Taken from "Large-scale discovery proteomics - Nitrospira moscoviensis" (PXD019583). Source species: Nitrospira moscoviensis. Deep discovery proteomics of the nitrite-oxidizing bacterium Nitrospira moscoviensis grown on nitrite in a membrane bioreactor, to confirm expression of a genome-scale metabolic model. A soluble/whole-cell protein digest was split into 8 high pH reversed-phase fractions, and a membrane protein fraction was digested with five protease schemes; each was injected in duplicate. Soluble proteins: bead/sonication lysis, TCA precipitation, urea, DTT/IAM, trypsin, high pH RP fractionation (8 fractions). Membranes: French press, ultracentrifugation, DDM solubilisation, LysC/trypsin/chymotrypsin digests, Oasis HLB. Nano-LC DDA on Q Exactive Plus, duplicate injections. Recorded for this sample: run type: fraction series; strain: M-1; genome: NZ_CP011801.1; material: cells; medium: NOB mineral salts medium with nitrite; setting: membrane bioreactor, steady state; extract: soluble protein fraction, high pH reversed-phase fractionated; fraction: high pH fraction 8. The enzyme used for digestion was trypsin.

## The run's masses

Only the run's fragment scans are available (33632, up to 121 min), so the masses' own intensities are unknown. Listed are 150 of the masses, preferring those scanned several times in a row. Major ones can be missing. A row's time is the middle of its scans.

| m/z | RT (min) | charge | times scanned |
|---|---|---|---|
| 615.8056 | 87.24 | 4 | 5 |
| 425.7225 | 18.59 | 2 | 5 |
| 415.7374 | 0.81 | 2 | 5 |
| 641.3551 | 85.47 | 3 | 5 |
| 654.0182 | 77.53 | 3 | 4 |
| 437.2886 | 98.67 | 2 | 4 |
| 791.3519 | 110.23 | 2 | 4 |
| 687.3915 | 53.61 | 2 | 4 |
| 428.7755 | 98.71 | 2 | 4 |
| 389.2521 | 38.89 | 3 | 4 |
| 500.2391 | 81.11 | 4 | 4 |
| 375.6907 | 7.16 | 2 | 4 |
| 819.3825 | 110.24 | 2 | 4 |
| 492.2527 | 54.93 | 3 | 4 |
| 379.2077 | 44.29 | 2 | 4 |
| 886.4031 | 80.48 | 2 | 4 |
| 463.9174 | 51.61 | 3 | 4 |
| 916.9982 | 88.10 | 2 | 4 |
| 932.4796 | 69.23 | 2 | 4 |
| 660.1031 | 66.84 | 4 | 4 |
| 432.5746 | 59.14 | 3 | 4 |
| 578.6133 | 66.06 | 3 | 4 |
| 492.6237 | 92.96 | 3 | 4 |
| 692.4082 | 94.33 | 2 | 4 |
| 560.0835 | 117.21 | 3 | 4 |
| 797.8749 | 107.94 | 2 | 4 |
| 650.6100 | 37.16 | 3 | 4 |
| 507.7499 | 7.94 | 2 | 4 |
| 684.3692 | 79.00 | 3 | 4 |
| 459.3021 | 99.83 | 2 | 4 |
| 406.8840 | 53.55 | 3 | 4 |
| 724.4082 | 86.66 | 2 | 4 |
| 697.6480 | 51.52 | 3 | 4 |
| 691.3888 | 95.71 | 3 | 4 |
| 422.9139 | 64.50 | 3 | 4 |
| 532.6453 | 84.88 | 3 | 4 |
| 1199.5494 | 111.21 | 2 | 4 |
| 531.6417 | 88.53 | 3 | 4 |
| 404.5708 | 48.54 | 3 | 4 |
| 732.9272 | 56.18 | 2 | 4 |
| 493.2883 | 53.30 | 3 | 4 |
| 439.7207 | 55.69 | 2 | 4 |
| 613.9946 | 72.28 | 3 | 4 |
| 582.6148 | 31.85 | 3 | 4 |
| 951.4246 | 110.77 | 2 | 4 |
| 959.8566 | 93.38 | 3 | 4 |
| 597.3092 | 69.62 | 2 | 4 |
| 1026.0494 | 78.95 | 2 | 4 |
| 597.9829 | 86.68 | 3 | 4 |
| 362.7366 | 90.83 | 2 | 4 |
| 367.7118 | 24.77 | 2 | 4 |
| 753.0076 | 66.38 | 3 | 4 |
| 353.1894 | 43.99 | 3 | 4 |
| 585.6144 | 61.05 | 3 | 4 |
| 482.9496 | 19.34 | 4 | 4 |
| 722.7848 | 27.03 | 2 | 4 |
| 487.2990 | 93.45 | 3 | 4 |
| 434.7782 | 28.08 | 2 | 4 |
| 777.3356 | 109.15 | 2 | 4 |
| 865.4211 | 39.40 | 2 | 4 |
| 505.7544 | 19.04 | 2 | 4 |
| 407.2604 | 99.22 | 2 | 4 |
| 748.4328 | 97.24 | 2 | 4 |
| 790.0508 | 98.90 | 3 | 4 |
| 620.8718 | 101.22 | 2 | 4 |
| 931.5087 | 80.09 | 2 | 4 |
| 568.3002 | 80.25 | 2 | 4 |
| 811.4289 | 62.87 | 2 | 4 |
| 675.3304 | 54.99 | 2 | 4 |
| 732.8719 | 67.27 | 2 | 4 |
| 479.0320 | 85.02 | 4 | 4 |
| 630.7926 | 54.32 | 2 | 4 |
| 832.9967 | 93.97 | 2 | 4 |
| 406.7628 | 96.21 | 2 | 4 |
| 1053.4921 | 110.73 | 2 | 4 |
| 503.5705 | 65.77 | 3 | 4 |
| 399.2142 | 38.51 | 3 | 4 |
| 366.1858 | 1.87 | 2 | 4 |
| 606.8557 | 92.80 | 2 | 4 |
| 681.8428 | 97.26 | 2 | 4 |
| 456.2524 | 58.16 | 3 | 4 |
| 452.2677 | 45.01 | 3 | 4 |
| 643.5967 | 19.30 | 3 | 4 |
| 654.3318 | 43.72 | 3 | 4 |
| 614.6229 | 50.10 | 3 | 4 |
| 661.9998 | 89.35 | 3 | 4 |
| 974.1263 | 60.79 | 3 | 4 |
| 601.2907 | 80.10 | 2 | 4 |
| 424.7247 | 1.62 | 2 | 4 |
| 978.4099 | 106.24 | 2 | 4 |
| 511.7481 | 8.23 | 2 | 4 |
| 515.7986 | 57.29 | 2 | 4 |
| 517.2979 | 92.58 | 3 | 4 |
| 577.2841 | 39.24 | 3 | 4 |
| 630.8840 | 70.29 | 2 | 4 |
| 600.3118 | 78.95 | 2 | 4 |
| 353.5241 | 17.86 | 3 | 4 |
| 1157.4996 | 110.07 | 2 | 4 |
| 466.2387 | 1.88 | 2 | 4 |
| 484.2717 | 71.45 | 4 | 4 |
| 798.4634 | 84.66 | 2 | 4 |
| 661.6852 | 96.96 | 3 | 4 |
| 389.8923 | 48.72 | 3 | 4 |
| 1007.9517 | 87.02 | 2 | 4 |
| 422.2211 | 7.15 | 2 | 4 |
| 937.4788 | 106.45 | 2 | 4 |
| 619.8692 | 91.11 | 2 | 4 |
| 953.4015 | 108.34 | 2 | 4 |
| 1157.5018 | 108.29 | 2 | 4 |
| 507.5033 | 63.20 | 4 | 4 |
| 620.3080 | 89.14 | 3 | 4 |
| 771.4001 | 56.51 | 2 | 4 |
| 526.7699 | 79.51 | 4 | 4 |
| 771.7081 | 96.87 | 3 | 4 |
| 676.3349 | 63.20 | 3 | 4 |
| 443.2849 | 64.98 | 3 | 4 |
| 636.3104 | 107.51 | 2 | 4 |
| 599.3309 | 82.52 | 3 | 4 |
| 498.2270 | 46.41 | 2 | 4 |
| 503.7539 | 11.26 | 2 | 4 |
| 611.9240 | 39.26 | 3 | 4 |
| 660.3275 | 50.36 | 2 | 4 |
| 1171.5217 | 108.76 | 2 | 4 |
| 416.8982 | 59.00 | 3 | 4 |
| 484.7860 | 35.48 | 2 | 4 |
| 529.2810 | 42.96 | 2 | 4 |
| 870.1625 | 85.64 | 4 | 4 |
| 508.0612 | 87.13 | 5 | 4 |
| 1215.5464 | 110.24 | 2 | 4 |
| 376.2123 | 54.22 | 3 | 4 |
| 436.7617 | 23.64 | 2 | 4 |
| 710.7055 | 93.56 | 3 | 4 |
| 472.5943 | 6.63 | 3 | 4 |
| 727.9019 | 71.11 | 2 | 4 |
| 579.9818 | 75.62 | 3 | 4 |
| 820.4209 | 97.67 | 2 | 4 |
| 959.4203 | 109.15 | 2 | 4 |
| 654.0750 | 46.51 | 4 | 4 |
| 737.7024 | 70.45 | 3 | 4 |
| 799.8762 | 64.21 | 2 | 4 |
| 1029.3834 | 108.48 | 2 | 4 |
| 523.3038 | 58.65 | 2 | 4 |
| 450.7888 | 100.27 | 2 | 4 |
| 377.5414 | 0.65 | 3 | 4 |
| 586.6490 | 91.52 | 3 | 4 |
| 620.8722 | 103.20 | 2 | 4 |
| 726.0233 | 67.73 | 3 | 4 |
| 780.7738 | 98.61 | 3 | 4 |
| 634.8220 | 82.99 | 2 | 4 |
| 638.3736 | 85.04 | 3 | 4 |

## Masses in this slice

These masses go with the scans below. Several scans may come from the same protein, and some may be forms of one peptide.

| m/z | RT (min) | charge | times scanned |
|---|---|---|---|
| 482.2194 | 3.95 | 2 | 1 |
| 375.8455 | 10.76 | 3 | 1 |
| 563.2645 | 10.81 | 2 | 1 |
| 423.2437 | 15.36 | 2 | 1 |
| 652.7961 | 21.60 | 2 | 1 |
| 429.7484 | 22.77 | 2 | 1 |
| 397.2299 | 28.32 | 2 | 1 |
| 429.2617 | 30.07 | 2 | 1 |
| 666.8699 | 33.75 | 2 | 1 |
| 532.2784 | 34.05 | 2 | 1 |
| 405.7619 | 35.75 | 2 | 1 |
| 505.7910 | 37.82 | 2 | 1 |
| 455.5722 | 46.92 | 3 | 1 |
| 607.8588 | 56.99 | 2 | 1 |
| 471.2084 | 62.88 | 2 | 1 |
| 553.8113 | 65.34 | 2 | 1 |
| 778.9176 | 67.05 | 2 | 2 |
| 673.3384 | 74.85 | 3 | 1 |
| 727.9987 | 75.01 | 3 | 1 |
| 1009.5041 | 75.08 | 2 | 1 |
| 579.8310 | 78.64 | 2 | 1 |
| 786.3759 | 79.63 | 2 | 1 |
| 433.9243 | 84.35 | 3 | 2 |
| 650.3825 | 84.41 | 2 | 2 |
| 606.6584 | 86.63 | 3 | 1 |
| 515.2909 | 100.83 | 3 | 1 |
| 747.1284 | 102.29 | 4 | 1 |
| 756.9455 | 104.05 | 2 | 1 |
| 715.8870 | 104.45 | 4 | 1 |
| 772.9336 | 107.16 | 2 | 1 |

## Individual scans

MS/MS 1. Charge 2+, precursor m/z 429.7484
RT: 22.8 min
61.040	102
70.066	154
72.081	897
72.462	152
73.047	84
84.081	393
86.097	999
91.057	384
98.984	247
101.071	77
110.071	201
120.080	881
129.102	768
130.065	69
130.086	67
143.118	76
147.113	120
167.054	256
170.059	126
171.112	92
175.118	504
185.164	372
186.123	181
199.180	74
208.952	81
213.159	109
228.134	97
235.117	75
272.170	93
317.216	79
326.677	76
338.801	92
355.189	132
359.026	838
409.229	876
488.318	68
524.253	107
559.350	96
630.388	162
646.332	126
Annotation:
72.08 → V immonium
84.08 → K-NH3 immonium
86.10 → L/I immonium
129.10 → y1-H2O
130.09 → y1-NH3
147.11 → y1
185.16 → a2
213.16 → b2
317.22 → y3
646.33 → y6
Shortlist:
1. LVEAEGLK: highly likely
Protein: Glutamate--tRNA ligase (gltX, A0A0K2GIC9)

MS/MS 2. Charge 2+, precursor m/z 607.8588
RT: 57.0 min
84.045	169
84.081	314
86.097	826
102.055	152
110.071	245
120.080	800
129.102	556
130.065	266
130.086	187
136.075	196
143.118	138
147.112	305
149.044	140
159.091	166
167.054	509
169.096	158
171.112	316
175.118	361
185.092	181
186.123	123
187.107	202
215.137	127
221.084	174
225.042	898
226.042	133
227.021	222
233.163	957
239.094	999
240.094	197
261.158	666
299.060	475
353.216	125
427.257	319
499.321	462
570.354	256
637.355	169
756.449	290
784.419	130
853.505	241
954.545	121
Annotation:
84.08 → K-NH3 immonium
86.10 → L/I immonium
120.08 → F immonium
129.10 → y1-H2O
130.09 → y1-NH3
143.12 → internal VA-CO
147.11 → y1
169.10 → internal AP
171.11 → internal VA
185.09 → internal PS
187.11 → internal SV
215.14 → internal LT
233.16 → a2
261.16 → b2
353.22 → internal APAL
427.26 → y9^2
499.32 → y5
570.35 → y6
756.45 → y8
853.51 → y9
954.55 → y10
Shortlist:
1. FLTPSVAPALAK: almost certain
Protein: Glutamate--tRNA ligase (gltX, A0A0K2GIC9)

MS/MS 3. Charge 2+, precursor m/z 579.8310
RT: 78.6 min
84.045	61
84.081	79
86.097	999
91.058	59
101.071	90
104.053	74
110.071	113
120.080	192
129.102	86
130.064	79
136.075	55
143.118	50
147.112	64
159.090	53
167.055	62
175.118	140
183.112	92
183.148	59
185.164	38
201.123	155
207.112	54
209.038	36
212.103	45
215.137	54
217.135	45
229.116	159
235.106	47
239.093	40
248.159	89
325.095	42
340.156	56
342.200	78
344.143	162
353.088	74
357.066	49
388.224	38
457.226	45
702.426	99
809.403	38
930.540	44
Annotation:
84.05 → E-H2O immonium
84.08 → K-NH3 immonium
86.10 → L/I immonium
129.10 → y1-H2O
147.11 → y1
201.12 → a2
215.14 → internal IT
229.12 → b2
248.16 → y2
342.20 → internal IVE
344.14 → b3
457.23 → b4
930.54 → y8
Shortlist:
1. LDDIVELITK: almost certain
Protein: Putative site-specific recombinase transmembrane protein (NITMOv2_1330, A0A0K2G9Y1)

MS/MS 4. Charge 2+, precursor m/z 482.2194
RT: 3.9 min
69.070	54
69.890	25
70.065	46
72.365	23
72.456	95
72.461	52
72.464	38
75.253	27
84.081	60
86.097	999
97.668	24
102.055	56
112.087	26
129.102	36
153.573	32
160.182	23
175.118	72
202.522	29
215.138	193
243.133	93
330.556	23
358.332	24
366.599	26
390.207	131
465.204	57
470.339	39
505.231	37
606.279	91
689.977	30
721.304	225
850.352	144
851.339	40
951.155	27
Annotation:
86.10 → L/I immonium
102.06 → E immonium
112.09 → R-NH3 immonium
175.12 → y1
215.14 → a2
243.13 → b2
390.21 → y3
505.23 → y4
606.28 → y5
721.30 → y6
850.35 → y7
Shortlist:
1. IEDTDQSR: almost certain
Protein: Glutamate--tRNA ligase (gltX, A0A0K2GIC9)

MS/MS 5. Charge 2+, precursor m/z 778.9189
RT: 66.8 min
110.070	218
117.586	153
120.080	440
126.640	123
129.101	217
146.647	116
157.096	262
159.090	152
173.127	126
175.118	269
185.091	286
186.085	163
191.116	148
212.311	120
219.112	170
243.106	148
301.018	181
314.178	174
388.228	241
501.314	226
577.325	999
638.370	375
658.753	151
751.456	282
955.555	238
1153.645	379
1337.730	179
Annotation:
110.07 → H immonium
120.08 → F immonium
129.10 → internal GV-CO
157.10 → internal GV
175.12 → y1
185.09 → internal PS
191.12 → a2
219.11 → b2
314.18 → y3-NH3
388.23 → y4
501.31 → y5
577.33 → y11^2
638.37 → y6
751.46 → y7
955.56 → y9
1153.65 → y11
1337.73 → y13
Shortlist:
1. FAPSPTGFLHIGGVR with an M+1 precursor: almost certain
Protein: Glutamate--tRNA ligase (gltX, A0A0K2GIC9)

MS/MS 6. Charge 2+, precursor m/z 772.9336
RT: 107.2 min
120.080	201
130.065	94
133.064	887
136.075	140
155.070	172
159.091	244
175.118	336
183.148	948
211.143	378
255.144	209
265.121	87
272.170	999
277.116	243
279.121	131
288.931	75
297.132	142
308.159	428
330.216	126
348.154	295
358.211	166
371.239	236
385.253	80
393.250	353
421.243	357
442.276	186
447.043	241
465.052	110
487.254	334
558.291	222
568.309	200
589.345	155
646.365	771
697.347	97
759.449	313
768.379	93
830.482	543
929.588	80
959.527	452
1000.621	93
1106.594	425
Annotation:
120.08 → F immonium
175.12 → y1
183.15 → internal PI-CO
211.14 → internal PI
255.14 → y2-NH3
272.17 → y2
277.12 → internal FE
308.16 → b3-NH3
348.15 → internal FEA
358.21 → internal PIF
371.24 → y3
421.24 → b4-NH3
442.28 → y4
487.25 → internal PIFE
558.29 → internal PIFEA
568.31 → b5-NH3
589.35 → y5
646.37 → y6
697.35 → b6-NH3
759.45 → y7
830.48 → y8
959.53 → y9
1106.59 → y10
Shortlist:
1. QVPIFEALGFAVPR with an M+1 precursor: almost certain
Protein: Glutamate--tRNA ligase (gltX, A0A0K2GIC9)

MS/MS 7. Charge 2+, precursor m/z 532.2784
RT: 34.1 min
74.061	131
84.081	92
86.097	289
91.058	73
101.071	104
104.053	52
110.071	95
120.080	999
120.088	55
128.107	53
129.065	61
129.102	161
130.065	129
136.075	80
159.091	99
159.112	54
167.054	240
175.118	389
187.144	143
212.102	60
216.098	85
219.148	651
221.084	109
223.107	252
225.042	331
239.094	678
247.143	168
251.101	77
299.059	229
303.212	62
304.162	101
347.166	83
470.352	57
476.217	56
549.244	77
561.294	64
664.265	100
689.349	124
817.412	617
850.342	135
Annotation:
74.06 → T immonium
86.10 → L/I immonium
101.07 → Q immonium
120.08 → F immonium
129.07 → internal GA
175.12 → y1
219.15 → a2
247.14 → b2
304.16 → b3
347.17 → y3
561.29 → y5
689.35 → y6
817.41 → y8
Shortlist:
1. FVGAQTLGDR: almost certain
Protein: Putative site-specific recombinase transmembrane protein (NITMOv2_1330, A0A0K2G9Y1)

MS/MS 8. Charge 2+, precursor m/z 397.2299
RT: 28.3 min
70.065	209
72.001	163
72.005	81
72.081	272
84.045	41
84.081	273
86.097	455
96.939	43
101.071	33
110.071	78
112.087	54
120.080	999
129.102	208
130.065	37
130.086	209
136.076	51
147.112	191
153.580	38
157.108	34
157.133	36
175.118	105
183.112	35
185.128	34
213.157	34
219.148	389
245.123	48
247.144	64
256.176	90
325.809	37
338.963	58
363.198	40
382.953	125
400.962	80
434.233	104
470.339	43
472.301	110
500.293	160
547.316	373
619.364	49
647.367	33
Annotation:
72.08 → V immonium
86.10 → L/I immonium
112.09 → R-NH3 immonium
120.08 → F immonium
157.11 → y1-H2O
157.13 → internal LA-CO
175.12 → y1
185.13 → internal LA
213.16 → internal VL
219.15 → a2
245.12 → y2-NH3
247.14 → b2
363.20 → y3
434.23 → y4
547.32 → y5
Shortlist:
1. FVLATSR: almost certain
Protein: Sulfatase-modifying factor enzyme-like domain-containing protein (NITMOv2_4541, A0A0K2GJ04)

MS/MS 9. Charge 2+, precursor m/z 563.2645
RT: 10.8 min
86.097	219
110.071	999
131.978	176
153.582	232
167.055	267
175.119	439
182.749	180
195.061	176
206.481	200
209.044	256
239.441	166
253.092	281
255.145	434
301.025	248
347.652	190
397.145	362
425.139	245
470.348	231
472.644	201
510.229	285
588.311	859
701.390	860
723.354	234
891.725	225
Annotation:
86.10 → L/I immonium
110.07 → H immonium
175.12 → y1
253.09 → internal DH
255.15 → y2-NH3
397.15 → a4
425.14 → b4
588.31 → y5
701.39 → y6
Shortlist:
1. GDDHLTNTPR: highly likely
Protein: Glutamate--tRNA ligase (gltX, A0A0K2GIC9)

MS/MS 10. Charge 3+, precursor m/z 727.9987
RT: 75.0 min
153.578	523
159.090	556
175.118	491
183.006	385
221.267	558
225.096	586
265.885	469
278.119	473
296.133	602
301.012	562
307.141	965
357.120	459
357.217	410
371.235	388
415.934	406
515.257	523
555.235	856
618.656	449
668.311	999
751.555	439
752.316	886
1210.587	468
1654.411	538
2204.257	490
Annotation:
159.09 → W immonium
225.10 → b2
278.12 → b5^2
296.13 → b3
307.14 → y2
555.24 → b5
668.31 → b6
752.32 → y5
Shortlist:
1. SHAMQLLETGQAYWC(cam)VC(cam)K: highly likely
Protein: Glutamate--tRNA ligase (gltX, A0A0K2GIC9)

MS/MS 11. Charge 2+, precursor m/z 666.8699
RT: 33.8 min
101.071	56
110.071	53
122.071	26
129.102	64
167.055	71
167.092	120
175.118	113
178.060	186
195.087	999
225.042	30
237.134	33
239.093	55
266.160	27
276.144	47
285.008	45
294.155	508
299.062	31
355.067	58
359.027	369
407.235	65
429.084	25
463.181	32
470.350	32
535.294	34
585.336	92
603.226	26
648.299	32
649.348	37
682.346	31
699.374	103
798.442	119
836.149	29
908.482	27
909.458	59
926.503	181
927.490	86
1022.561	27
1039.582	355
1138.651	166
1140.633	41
Annotation:
101.07 → Q immonium
110.07 → H immonium
167.09 → a2
175.12 → y1
195.09 → b2
237.13 → internal HV
266.16 → a3
276.14 → b3-H2O
294.16 → b3
407.24 → b4
535.29 → b5
585.34 → y5
682.35 → y6-NH3
699.37 → y6
798.44 → y7
908.48 → y8-H2O
926.50 → y8
1022.56 → y9-NH3
1039.58 → y9
1138.65 → y10
Shortlist:
1. GHVLQVNPALER: almost certain
Protein: histidine kinase (NITMOv2_0714, A0A0K2G890)

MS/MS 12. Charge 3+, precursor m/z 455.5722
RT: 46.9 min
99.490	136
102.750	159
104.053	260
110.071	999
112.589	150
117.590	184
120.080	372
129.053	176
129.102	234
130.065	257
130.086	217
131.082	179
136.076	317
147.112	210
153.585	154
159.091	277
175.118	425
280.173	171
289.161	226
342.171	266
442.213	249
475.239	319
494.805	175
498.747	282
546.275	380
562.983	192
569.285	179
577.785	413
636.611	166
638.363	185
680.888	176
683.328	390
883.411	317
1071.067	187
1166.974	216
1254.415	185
Annotation:
110.07 → H immonium
159.09 → W immonium
175.12 → y1
289.16 → y3
342.17 → y6^2
442.21 → y8^2
475.24 → y4
498.75 → y9^2
546.28 → y5
577.79 → y11^2
683.33 → y6
883.41 → y8
Shortlist:
1. LPSALAEHAWGGR: almost certain
Protein: Putative site-specific recombinase transmembrane protein (NITMOv2_1330, A0A0K2G9Y1)

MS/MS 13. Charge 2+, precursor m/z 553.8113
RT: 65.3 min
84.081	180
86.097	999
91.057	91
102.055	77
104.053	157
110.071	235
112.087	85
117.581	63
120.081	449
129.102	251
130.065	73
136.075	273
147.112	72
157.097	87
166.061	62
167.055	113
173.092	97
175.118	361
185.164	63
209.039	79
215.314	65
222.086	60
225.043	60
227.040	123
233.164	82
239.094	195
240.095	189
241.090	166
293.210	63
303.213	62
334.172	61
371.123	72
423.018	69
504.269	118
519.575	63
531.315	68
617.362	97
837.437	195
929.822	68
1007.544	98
Annotation:
86.10 → L/I immonium
112.09 → R-NH3 immonium
129.10 → a2
136.08 → Y immonium
157.10 → b2
175.12 → y1
334.17 → internal LGY
504.27 → y4
617.36 → y5
837.44 → y7
1007.54 → y9
Shortlist:
1. VGLGYLTLDR: almost certain
Protein: UvrABC system protein A (uvrA, A0A0K2GG96)

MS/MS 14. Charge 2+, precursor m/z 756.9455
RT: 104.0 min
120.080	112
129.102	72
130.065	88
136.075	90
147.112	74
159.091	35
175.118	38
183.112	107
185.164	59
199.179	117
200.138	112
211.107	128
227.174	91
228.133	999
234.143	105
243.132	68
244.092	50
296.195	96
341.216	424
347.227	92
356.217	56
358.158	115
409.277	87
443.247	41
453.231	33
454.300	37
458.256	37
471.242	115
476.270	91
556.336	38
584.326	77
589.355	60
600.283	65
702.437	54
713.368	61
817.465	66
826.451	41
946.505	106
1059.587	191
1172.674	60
Annotation:
129.10 → y1-H2O
147.11 → y1
199.18 → internal LI-CO
200.14 → a2
211.11 → b2-NH3
227.17 → internal LI
228.13 → b2
234.14 → y2
243.13 → internal LE
341.22 → b3
347.23 → y3
356.22 → internal ILE
358.16 → internal LED
443.25 → internal LELS
454.30 → b4
458.26 → y4-H2O
471.24 → internal ILED
476.27 → y4
589.36 → y5
702.44 → y6
817.47 → y7
946.51 → y8
1059.59 → y9
1172.67 → y10
Shortlist:
1. LNLILEDLLELSK: almost certain
Protein: histidine kinase (NITMOv2_0714, A0A0K2G890)

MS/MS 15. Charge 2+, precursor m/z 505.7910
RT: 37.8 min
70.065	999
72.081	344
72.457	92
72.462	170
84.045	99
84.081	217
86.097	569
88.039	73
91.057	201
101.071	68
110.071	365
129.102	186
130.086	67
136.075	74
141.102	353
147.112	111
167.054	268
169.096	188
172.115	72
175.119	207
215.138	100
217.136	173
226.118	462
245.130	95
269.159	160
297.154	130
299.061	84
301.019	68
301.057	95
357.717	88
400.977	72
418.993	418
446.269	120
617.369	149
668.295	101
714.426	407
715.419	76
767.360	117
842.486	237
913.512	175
Annotation:
70.07 → P immonium
72.08 → V immonium
141.10 → a2
169.10 → b2
175.12 → y1
226.12 → b3
269.16 → a4
297.15 → b4
357.72 → y6^2
617.37 → y5
714.43 → y6
842.49 → y8
913.51 → y9
Shortlist:
1. PAGAPPVFVR: almost certain
Protein: histidine kinase (NITMOv2_0714, A0A0K2G890)

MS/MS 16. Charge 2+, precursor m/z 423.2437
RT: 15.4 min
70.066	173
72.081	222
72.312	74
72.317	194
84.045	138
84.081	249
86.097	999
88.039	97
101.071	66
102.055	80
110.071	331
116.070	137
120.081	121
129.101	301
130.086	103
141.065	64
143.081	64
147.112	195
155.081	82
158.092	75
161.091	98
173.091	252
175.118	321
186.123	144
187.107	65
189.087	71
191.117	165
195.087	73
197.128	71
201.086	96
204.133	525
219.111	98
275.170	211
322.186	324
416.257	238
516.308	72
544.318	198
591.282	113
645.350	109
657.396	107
Annotation:
72.08 → V immonium
84.05 → Q-NH3 immonium
86.10 → L/I immonium
101.07 → Q immonium
158.09 → y1-NH3
161.09 → a2
175.12 → y1
189.09 → b2
416.26 → y4
544.32 → y5
657.40 → y6
Shortlist:
1. STLQAVAR: almost certain
Protein: histidine kinase (NITMOv2_0714, A0A0K2G890)

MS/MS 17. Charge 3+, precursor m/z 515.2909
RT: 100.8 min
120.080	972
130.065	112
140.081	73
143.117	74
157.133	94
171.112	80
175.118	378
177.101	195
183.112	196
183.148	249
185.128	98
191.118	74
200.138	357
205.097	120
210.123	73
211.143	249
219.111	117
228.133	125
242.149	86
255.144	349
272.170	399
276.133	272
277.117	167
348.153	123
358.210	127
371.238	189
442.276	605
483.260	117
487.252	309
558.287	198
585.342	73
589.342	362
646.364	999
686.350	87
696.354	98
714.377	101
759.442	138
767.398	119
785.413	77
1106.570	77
Annotation:
120.08 → F immonium
143.12 → internal LG-CO
157.13 → internal AL-CO
171.11 → internal LG
175.12 → y1
177.10 → internal GF-CO
183.15 → internal PI-CO
185.13 → internal AL
191.12 → internal FA-CO
200.14 → a2
205.10 → internal GF
210.12 → b2-H2O
211.14 → internal PI
219.11 → internal FA
228.13 → b2
242.15 → internal ALG
255.14 → y2-NH3
272.17 → y2
276.13 → internal GFA
277.12 → internal FE
348.15 → internal FEA
358.21 → internal PIF
371.24 → y3
442.28 → y4
487.25 → internal PIFE
558.29 → internal PIFEA
585.34 → b5
589.34 → y5
646.36 → y6
714.38 → b6
759.44 → y7
767.40 → b7-H2O
785.41 → b7
Shortlist:
1. QVPIFEALGFAVPR: almost certain
Protein: Glutamate--tRNA ligase (gltX, A0A0K2GIC9)

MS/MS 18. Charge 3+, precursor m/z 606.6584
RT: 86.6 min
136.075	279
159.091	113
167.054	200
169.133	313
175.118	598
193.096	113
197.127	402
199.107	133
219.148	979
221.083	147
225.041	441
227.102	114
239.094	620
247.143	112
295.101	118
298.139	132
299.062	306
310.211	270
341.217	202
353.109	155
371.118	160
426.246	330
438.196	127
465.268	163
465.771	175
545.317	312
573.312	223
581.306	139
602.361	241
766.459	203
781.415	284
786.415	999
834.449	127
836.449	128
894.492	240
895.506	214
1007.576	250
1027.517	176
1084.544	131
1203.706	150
Annotation:
159.09 → W immonium
175.12 → y1
219.15 → a2
247.14 → b2
465.27 → y7^2
465.77 → y7^2 M+1
545.32 → y4
786.42 → y14^2
1084.54 → y9-NH3
Shortlist:
1. FVGAQTLGDRLDAWLR: highly likely
Protein: Putative site-specific recombinase transmembrane protein (NITMOv2_1330, A0A0K2G9Y1)

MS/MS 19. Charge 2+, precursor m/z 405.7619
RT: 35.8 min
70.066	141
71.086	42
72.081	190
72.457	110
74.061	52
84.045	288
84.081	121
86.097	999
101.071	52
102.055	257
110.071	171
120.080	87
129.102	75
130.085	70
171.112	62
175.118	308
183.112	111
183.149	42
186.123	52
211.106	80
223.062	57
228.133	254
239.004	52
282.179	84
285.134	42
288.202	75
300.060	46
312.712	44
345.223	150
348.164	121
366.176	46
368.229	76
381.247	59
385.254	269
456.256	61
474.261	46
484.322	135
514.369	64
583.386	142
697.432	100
Annotation:
70.07 → P immonium
72.08 → V immonium
86.10 → L/I immonium
175.12 → y1
211.11 → b2-NH3
228.13 → b2
288.20 → y2
368.23 → y3-NH3
385.25 → y3
484.32 → y4
583.39 → y5
697.43 → y6
Shortlist:
1. LNVVPIR: almost certain
Protein: Acetoacetate metabolism regulatory protein AtoC (atoC, A0A0K2GGS6)

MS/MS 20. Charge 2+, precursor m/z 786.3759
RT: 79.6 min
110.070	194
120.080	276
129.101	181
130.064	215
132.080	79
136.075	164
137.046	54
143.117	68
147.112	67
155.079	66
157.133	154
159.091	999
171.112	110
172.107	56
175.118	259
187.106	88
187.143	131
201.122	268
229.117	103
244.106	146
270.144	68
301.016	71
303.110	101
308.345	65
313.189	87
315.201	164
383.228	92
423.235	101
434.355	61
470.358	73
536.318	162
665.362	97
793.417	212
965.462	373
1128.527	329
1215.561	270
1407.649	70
Annotation:
120.08 → F immonium
136.08 → Y immonium
143.12 → a2
159.09 → W immonium
171.11 → b2
175.12 → y1
244.11 → internal GW
423.24 → y3
536.32 → y4
665.36 → y5
793.42 → y6
965.46 → y8
1128.53 → y9
1215.56 → y10
Shortlist:
1. LGWSYGDQELFTR: almost certain
Protein: Glutamate--tRNA ligase (gltX, A0A0K2GIC9)

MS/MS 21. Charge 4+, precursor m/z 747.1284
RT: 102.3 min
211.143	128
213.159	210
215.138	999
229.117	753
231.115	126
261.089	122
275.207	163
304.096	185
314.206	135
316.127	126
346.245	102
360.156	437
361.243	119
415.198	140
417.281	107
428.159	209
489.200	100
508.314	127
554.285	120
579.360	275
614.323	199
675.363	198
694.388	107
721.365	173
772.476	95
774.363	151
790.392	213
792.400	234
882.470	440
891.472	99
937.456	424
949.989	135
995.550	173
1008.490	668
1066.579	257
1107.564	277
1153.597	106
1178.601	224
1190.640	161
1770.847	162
Annotation:
213.16 → internal LV
215.14 → b2
229.12 → internal VE
231.12 → internal MV
261.09 → internal EM
275.21 → y2
314.21 → b3
316.13 → internal EW
346.25 → y3
360.16 → internal VEM
415.20 → internal VEW
417.28 → y4
489.20 → internal EMVE
554.29 → y10^2
675.36 → y6
790.39 → y7
937.46 → y8
949.99 → y17^2
1008.49 → y9
1107.56 → y10
1178.60 → y11
1770.85 → y16
Shortlist:
1. TLVEMVEWVKPYFGQAVAFDEEAAKK: almost certain
Protein: Glutamate--tRNA ligase (gltX, A0A0K2GIC9)

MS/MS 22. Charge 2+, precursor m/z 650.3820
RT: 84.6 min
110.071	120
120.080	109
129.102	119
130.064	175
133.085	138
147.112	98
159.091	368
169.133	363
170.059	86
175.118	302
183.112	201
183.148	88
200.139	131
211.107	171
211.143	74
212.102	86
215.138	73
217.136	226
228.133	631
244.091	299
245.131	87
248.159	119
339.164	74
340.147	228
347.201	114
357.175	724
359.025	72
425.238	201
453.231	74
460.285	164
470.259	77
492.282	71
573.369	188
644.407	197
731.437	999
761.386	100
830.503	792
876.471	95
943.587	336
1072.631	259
Annotation:
175.12 → y1
200.14 → a2
211.11 → b2-NH3
228.13 → b2
244.09 → internal NE
339.16 → b3-H2O
340.15 → b3-NH3
347.20 → y3
357.18 → b3
453.23 → b4-NH3
460.29 → y4
470.26 → b4
573.37 → y5
644.41 → y6
731.44 → y7
830.50 → y8
943.59 → y9
1072.63 → y10
Shortlist:
1. LNELVSAILATR: almost certain
Protein: histidine kinase (NITMOv2_0714, A0A0K2G890)

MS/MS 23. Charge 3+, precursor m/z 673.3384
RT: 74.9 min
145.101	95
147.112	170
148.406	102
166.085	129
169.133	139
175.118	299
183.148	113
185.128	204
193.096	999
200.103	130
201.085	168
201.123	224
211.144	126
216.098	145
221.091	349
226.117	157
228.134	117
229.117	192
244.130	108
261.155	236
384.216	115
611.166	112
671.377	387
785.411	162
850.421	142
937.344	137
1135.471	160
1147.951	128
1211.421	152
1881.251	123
Annotation:
147.11 → y1
185.13 → internal AL
193.10 → a2
201.09 → internal EA
201.12 → internal VE-CO
221.09 → b2
228.13 → internal LN
229.12 → internal VE
244.13 → y2-NH3
261.16 → y2
671.38 → y6
785.41 → y15^2
Shortlist:
1. GYVEALLDGAKDDPEALNK: highly likely
Protein: histidine kinase (NITMOv2_0714, A0A0K2G890)

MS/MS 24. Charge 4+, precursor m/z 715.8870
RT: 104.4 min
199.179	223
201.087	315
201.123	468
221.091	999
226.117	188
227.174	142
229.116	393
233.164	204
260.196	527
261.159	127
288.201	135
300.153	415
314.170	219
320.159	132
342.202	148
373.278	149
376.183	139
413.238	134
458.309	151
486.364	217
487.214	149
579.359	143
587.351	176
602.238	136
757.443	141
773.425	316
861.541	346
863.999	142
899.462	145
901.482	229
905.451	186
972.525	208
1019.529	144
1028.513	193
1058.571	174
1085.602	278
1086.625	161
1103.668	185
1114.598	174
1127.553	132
Annotation:
221.09 → b2
260.20 → y2
300.15 → internal VEA
314.17 → internal EAL
320.16 → b3
342.20 → internal LLD
373.28 → y3
376.18 → internal FLD
413.24 → internal VEAL
486.36 → y4
757.44 → y13^2
861.54 → y7
1103.67 → y9
1114.60 → y20^2
Shortlist:
1. GYVEALLDGAKDDPEALNKFLDIILK: highly likely
Protein: histidine kinase (NITMOv2_0714, A0A0K2G890)

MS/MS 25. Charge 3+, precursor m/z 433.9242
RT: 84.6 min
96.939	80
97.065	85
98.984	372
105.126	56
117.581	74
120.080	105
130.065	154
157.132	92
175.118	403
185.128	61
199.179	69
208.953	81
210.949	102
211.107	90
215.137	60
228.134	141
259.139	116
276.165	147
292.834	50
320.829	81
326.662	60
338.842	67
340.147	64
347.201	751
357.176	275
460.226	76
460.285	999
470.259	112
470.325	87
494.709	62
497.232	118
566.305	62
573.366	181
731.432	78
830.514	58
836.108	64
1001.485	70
Same neutral mass as scan 22, in a different charge state and at about the same time. Recurring here: scan 22's b3, b4, y1, y3, y4, y5, y7 and y8.
Annotation:
157.13 → internal AI-CO
175.12 → y1
185.13 → internal AI
211.11 → b2-NH3
228.13 → b2
259.14 → y2-NH3
276.17 → y2
340.15 → b3-NH3
347.20 → y3
357.18 → b3
460.29 → y4
470.26 → b4
573.37 → y5
731.43 → y7
830.51 → y8
Shortlist:
1. LNELVSAILATR: almost certain
Protein: histidine kinase (NITMOv2_0714, A0A0K2G890)

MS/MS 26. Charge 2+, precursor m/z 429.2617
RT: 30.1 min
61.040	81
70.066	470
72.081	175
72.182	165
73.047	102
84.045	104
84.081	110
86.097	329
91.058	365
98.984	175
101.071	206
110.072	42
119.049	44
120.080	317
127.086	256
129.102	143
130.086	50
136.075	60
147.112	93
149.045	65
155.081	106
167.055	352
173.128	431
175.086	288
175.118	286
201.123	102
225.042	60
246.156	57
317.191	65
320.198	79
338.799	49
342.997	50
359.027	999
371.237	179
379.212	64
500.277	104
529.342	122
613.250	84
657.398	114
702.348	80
Annotation:
72.08 → V immonium
84.05 → Q-NH3 immonium
86.10 → L/I immonium
101.07 → Q immonium
173.13 → a2
175.12 → y1
201.12 → b2
246.16 → y2
317.19 → y3
529.34 → y5
657.40 → y6
Shortlist:
1. SLQVLAAR: almost certain
Protein: Putative site-specific recombinase transmembrane protein (NITMOv2_1330, A0A0K2G9Y1)

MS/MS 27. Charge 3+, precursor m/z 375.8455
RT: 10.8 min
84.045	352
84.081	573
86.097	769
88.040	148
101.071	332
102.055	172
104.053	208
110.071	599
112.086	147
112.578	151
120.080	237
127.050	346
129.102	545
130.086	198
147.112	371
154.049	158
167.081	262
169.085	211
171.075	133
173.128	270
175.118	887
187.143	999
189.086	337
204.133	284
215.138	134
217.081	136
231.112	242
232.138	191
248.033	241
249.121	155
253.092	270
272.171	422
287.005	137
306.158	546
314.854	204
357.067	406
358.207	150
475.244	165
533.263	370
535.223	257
Annotation:
86.10 → L/I immonium
88.04 → D immonium
110.07 → H immonium
112.09 → R-NH3 immonium
175.12 → y1
272.17 → y2
Shortlist:
1. GDDHLTNTPR: about even
Protein: Glutamate--tRNA ligase (gltX, A0A0K2GIC9), if the peptide is right

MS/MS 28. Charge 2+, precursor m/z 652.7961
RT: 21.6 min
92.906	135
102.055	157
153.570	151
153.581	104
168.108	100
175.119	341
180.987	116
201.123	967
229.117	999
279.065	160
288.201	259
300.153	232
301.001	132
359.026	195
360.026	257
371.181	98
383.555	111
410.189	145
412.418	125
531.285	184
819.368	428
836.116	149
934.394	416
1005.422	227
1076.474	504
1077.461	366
Annotation:
102.06 → E immonium
175.12 → y1
201.12 → a2
229.12 → b2
288.20 → y2
300.15 → b3
410.19 → y6^2
531.29 → y4
819.37 → y6
934.39 → y7
1005.42 → y8
1076.47 → y9
Shortlist:
1. VEAADC(cam)QNEIR: almost certain
Protein: Putative site-specific recombinase transmembrane protein (NITMOv2_1330, A0A0K2G9Y1)

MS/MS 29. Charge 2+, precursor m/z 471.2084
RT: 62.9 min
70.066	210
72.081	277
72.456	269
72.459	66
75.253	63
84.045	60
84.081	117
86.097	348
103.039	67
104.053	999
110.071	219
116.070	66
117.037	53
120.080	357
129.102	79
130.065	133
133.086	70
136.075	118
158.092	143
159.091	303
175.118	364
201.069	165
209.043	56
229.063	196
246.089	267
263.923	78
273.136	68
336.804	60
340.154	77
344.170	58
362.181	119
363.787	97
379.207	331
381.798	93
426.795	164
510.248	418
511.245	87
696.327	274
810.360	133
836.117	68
Annotation:
104.05 → M immonium
120.08 → F immonium
158.09 → y1-NH3
159.09 → W immonium
175.12 → y1
229.06 → b2-NH3
246.09 → b2
340.15 → y5-NH3^2
362.18 → y3-NH3
379.21 → y3
510.25 → y4
696.33 → y5
810.36 → y6
Shortlist:
1. MNWMGFR: almost certain
Protein: Sulfatase-modifying factor enzyme-like domain-containing protein (NITMOv2_4541, A0A0K2GJ04)

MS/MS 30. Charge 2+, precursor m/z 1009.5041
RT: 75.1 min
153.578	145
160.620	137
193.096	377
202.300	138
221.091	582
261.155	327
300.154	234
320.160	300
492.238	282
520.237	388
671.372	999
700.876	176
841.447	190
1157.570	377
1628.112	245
The same neutral mass as scan 23, in a different charge state and at about the same time. The peaks in common include scan 23's b2, y2 and y6.
Annotation:
193.10 → a2
221.09 → b2
261.16 → y2
300.15 → internal VEA
320.16 → b3
520.24 → b5
671.37 → y6
1157.57 → y11
Shortlist:
1. GYVEALLDGAKDDPEALNK: highly likely
Protein: histidine kinase (NITMOv2_0714, A0A0K2G890)

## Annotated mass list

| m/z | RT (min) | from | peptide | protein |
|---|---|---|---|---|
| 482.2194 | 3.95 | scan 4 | IEDTDQSR | gltX |
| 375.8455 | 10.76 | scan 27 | GDDHLTNTPR (uncertain) | gltX, if the peptide is right |
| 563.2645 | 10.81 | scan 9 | GDDHLTNTPR | gltX |
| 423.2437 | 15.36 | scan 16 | STLQAVAR | histidine kinase (A0A0K2G890) |
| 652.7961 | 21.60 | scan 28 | VEAADC(cam)QNEIR | Putative site-specific recombinase transmembrane protein (A0A0K2G9Y1) |
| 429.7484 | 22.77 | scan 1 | LVEAEGLK | gltX |
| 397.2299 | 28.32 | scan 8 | FVLATSR | Sulfatase-modifying factor enzyme-like domain-containing protein (A0A0K2GJ04) |
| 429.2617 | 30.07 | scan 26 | SLQVLAAR | Putative site-specific recombinase transmembrane protein (A0A0K2G9Y1) |
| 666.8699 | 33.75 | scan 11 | GHVLQVNPALER | histidine kinase (A0A0K2G890) |
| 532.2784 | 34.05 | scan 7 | FVGAQTLGDR | Putative site-specific recombinase transmembrane protein (A0A0K2G9Y1) |
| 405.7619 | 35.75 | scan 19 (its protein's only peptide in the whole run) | LNVVPIR | atoC (rests on one peptide) |
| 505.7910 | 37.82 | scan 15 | PAGAPPVFVR | histidine kinase (A0A0K2G890) |
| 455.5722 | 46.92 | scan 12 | LPSALAEHAWGGR | Putative site-specific recombinase transmembrane protein (A0A0K2G9Y1) |
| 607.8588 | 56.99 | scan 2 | FLTPSVAPALAK | gltX |
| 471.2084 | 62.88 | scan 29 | MNWMGFR | Sulfatase-modifying factor enzyme-like domain-containing protein (A0A0K2GJ04) |
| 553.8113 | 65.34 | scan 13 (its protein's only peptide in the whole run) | VGLGYLTLDR | uvrA (rests on one peptide) |
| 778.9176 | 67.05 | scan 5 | FAPSPTGFLHIGGVR with an M+1 precursor | gltX |
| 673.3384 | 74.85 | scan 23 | GYVEALLDGAKDDPEALNK | histidine kinase (A0A0K2G890) |
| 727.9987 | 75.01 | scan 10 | SHAMQLLETGQAYWC(cam)VC(cam)K | gltX |
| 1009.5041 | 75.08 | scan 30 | GYVEALLDGAKDDPEALNK | histidine kinase (A0A0K2G890) |
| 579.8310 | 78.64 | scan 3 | LDDIVELITK | Putative site-specific recombinase transmembrane protein (A0A0K2G9Y1) |
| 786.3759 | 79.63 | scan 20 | LGWSYGDQELFTR | gltX |
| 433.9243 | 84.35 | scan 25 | LNELVSAILATR | histidine kinase (A0A0K2G890) |
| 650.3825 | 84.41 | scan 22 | LNELVSAILATR | histidine kinase (A0A0K2G890) |
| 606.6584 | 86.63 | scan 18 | FVGAQTLGDRLDAWLR | Putative site-specific recombinase transmembrane protein (A0A0K2G9Y1) |
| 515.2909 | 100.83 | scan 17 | QVPIFEALGFAVPR | gltX |
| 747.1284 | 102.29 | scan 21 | TLVEMVEWVKPYFGQAVAFDEEAAKK | gltX |
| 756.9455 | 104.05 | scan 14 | LNLILEDLLELSK | histidine kinase (A0A0K2G890) |
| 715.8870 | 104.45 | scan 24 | GYVEALLDGAKDDPEALNKFLDIILK | histidine kinase (A0A0K2G890) |
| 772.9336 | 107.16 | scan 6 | QVPIFEALGFAVPR with an M+1 precursor | gltX |

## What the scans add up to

- Scans 1, 2, 4, 5, 6, 9, 10, 17, 20 and 21: 9 peptides of Glutamate--tRNA ligase (gltX, A0A0K2GIC9). These scans cover residues 8-22, 42-49, 85-102, 200-223, 267-279, 357-394 and 417-424 of its 471 residues. Scan 27 may belong here too.
- Scans 3, 7, 12, 18, 26 and 28: 6 peptides of Putative site-specific recombinase transmembrane protein (NITMOv2_1330, A0A0K2G9Y1). These scans cover residues 48-63, 75-82, 270-280, 460-469 and 554-566 of its 714 residues.
- Scans 8 and 29: 2 peptides of Sulfatase-modifying factor enzyme-like domain-containing protein (NITMOv2_4541, A0A0K2GJ04). These scans cover residues 104-110 and 285-291 of its 304 residues.
- Scans 11, 14, 15, 16, 22, 23, 24, 25 and 30: 7 peptides of histidine kinase (NITMOv2_0714, A0A0K2G890). These scans cover residues 68-75, 149-158, 276-287, 310-321, 391-416 and 421-433 of its 618 residues.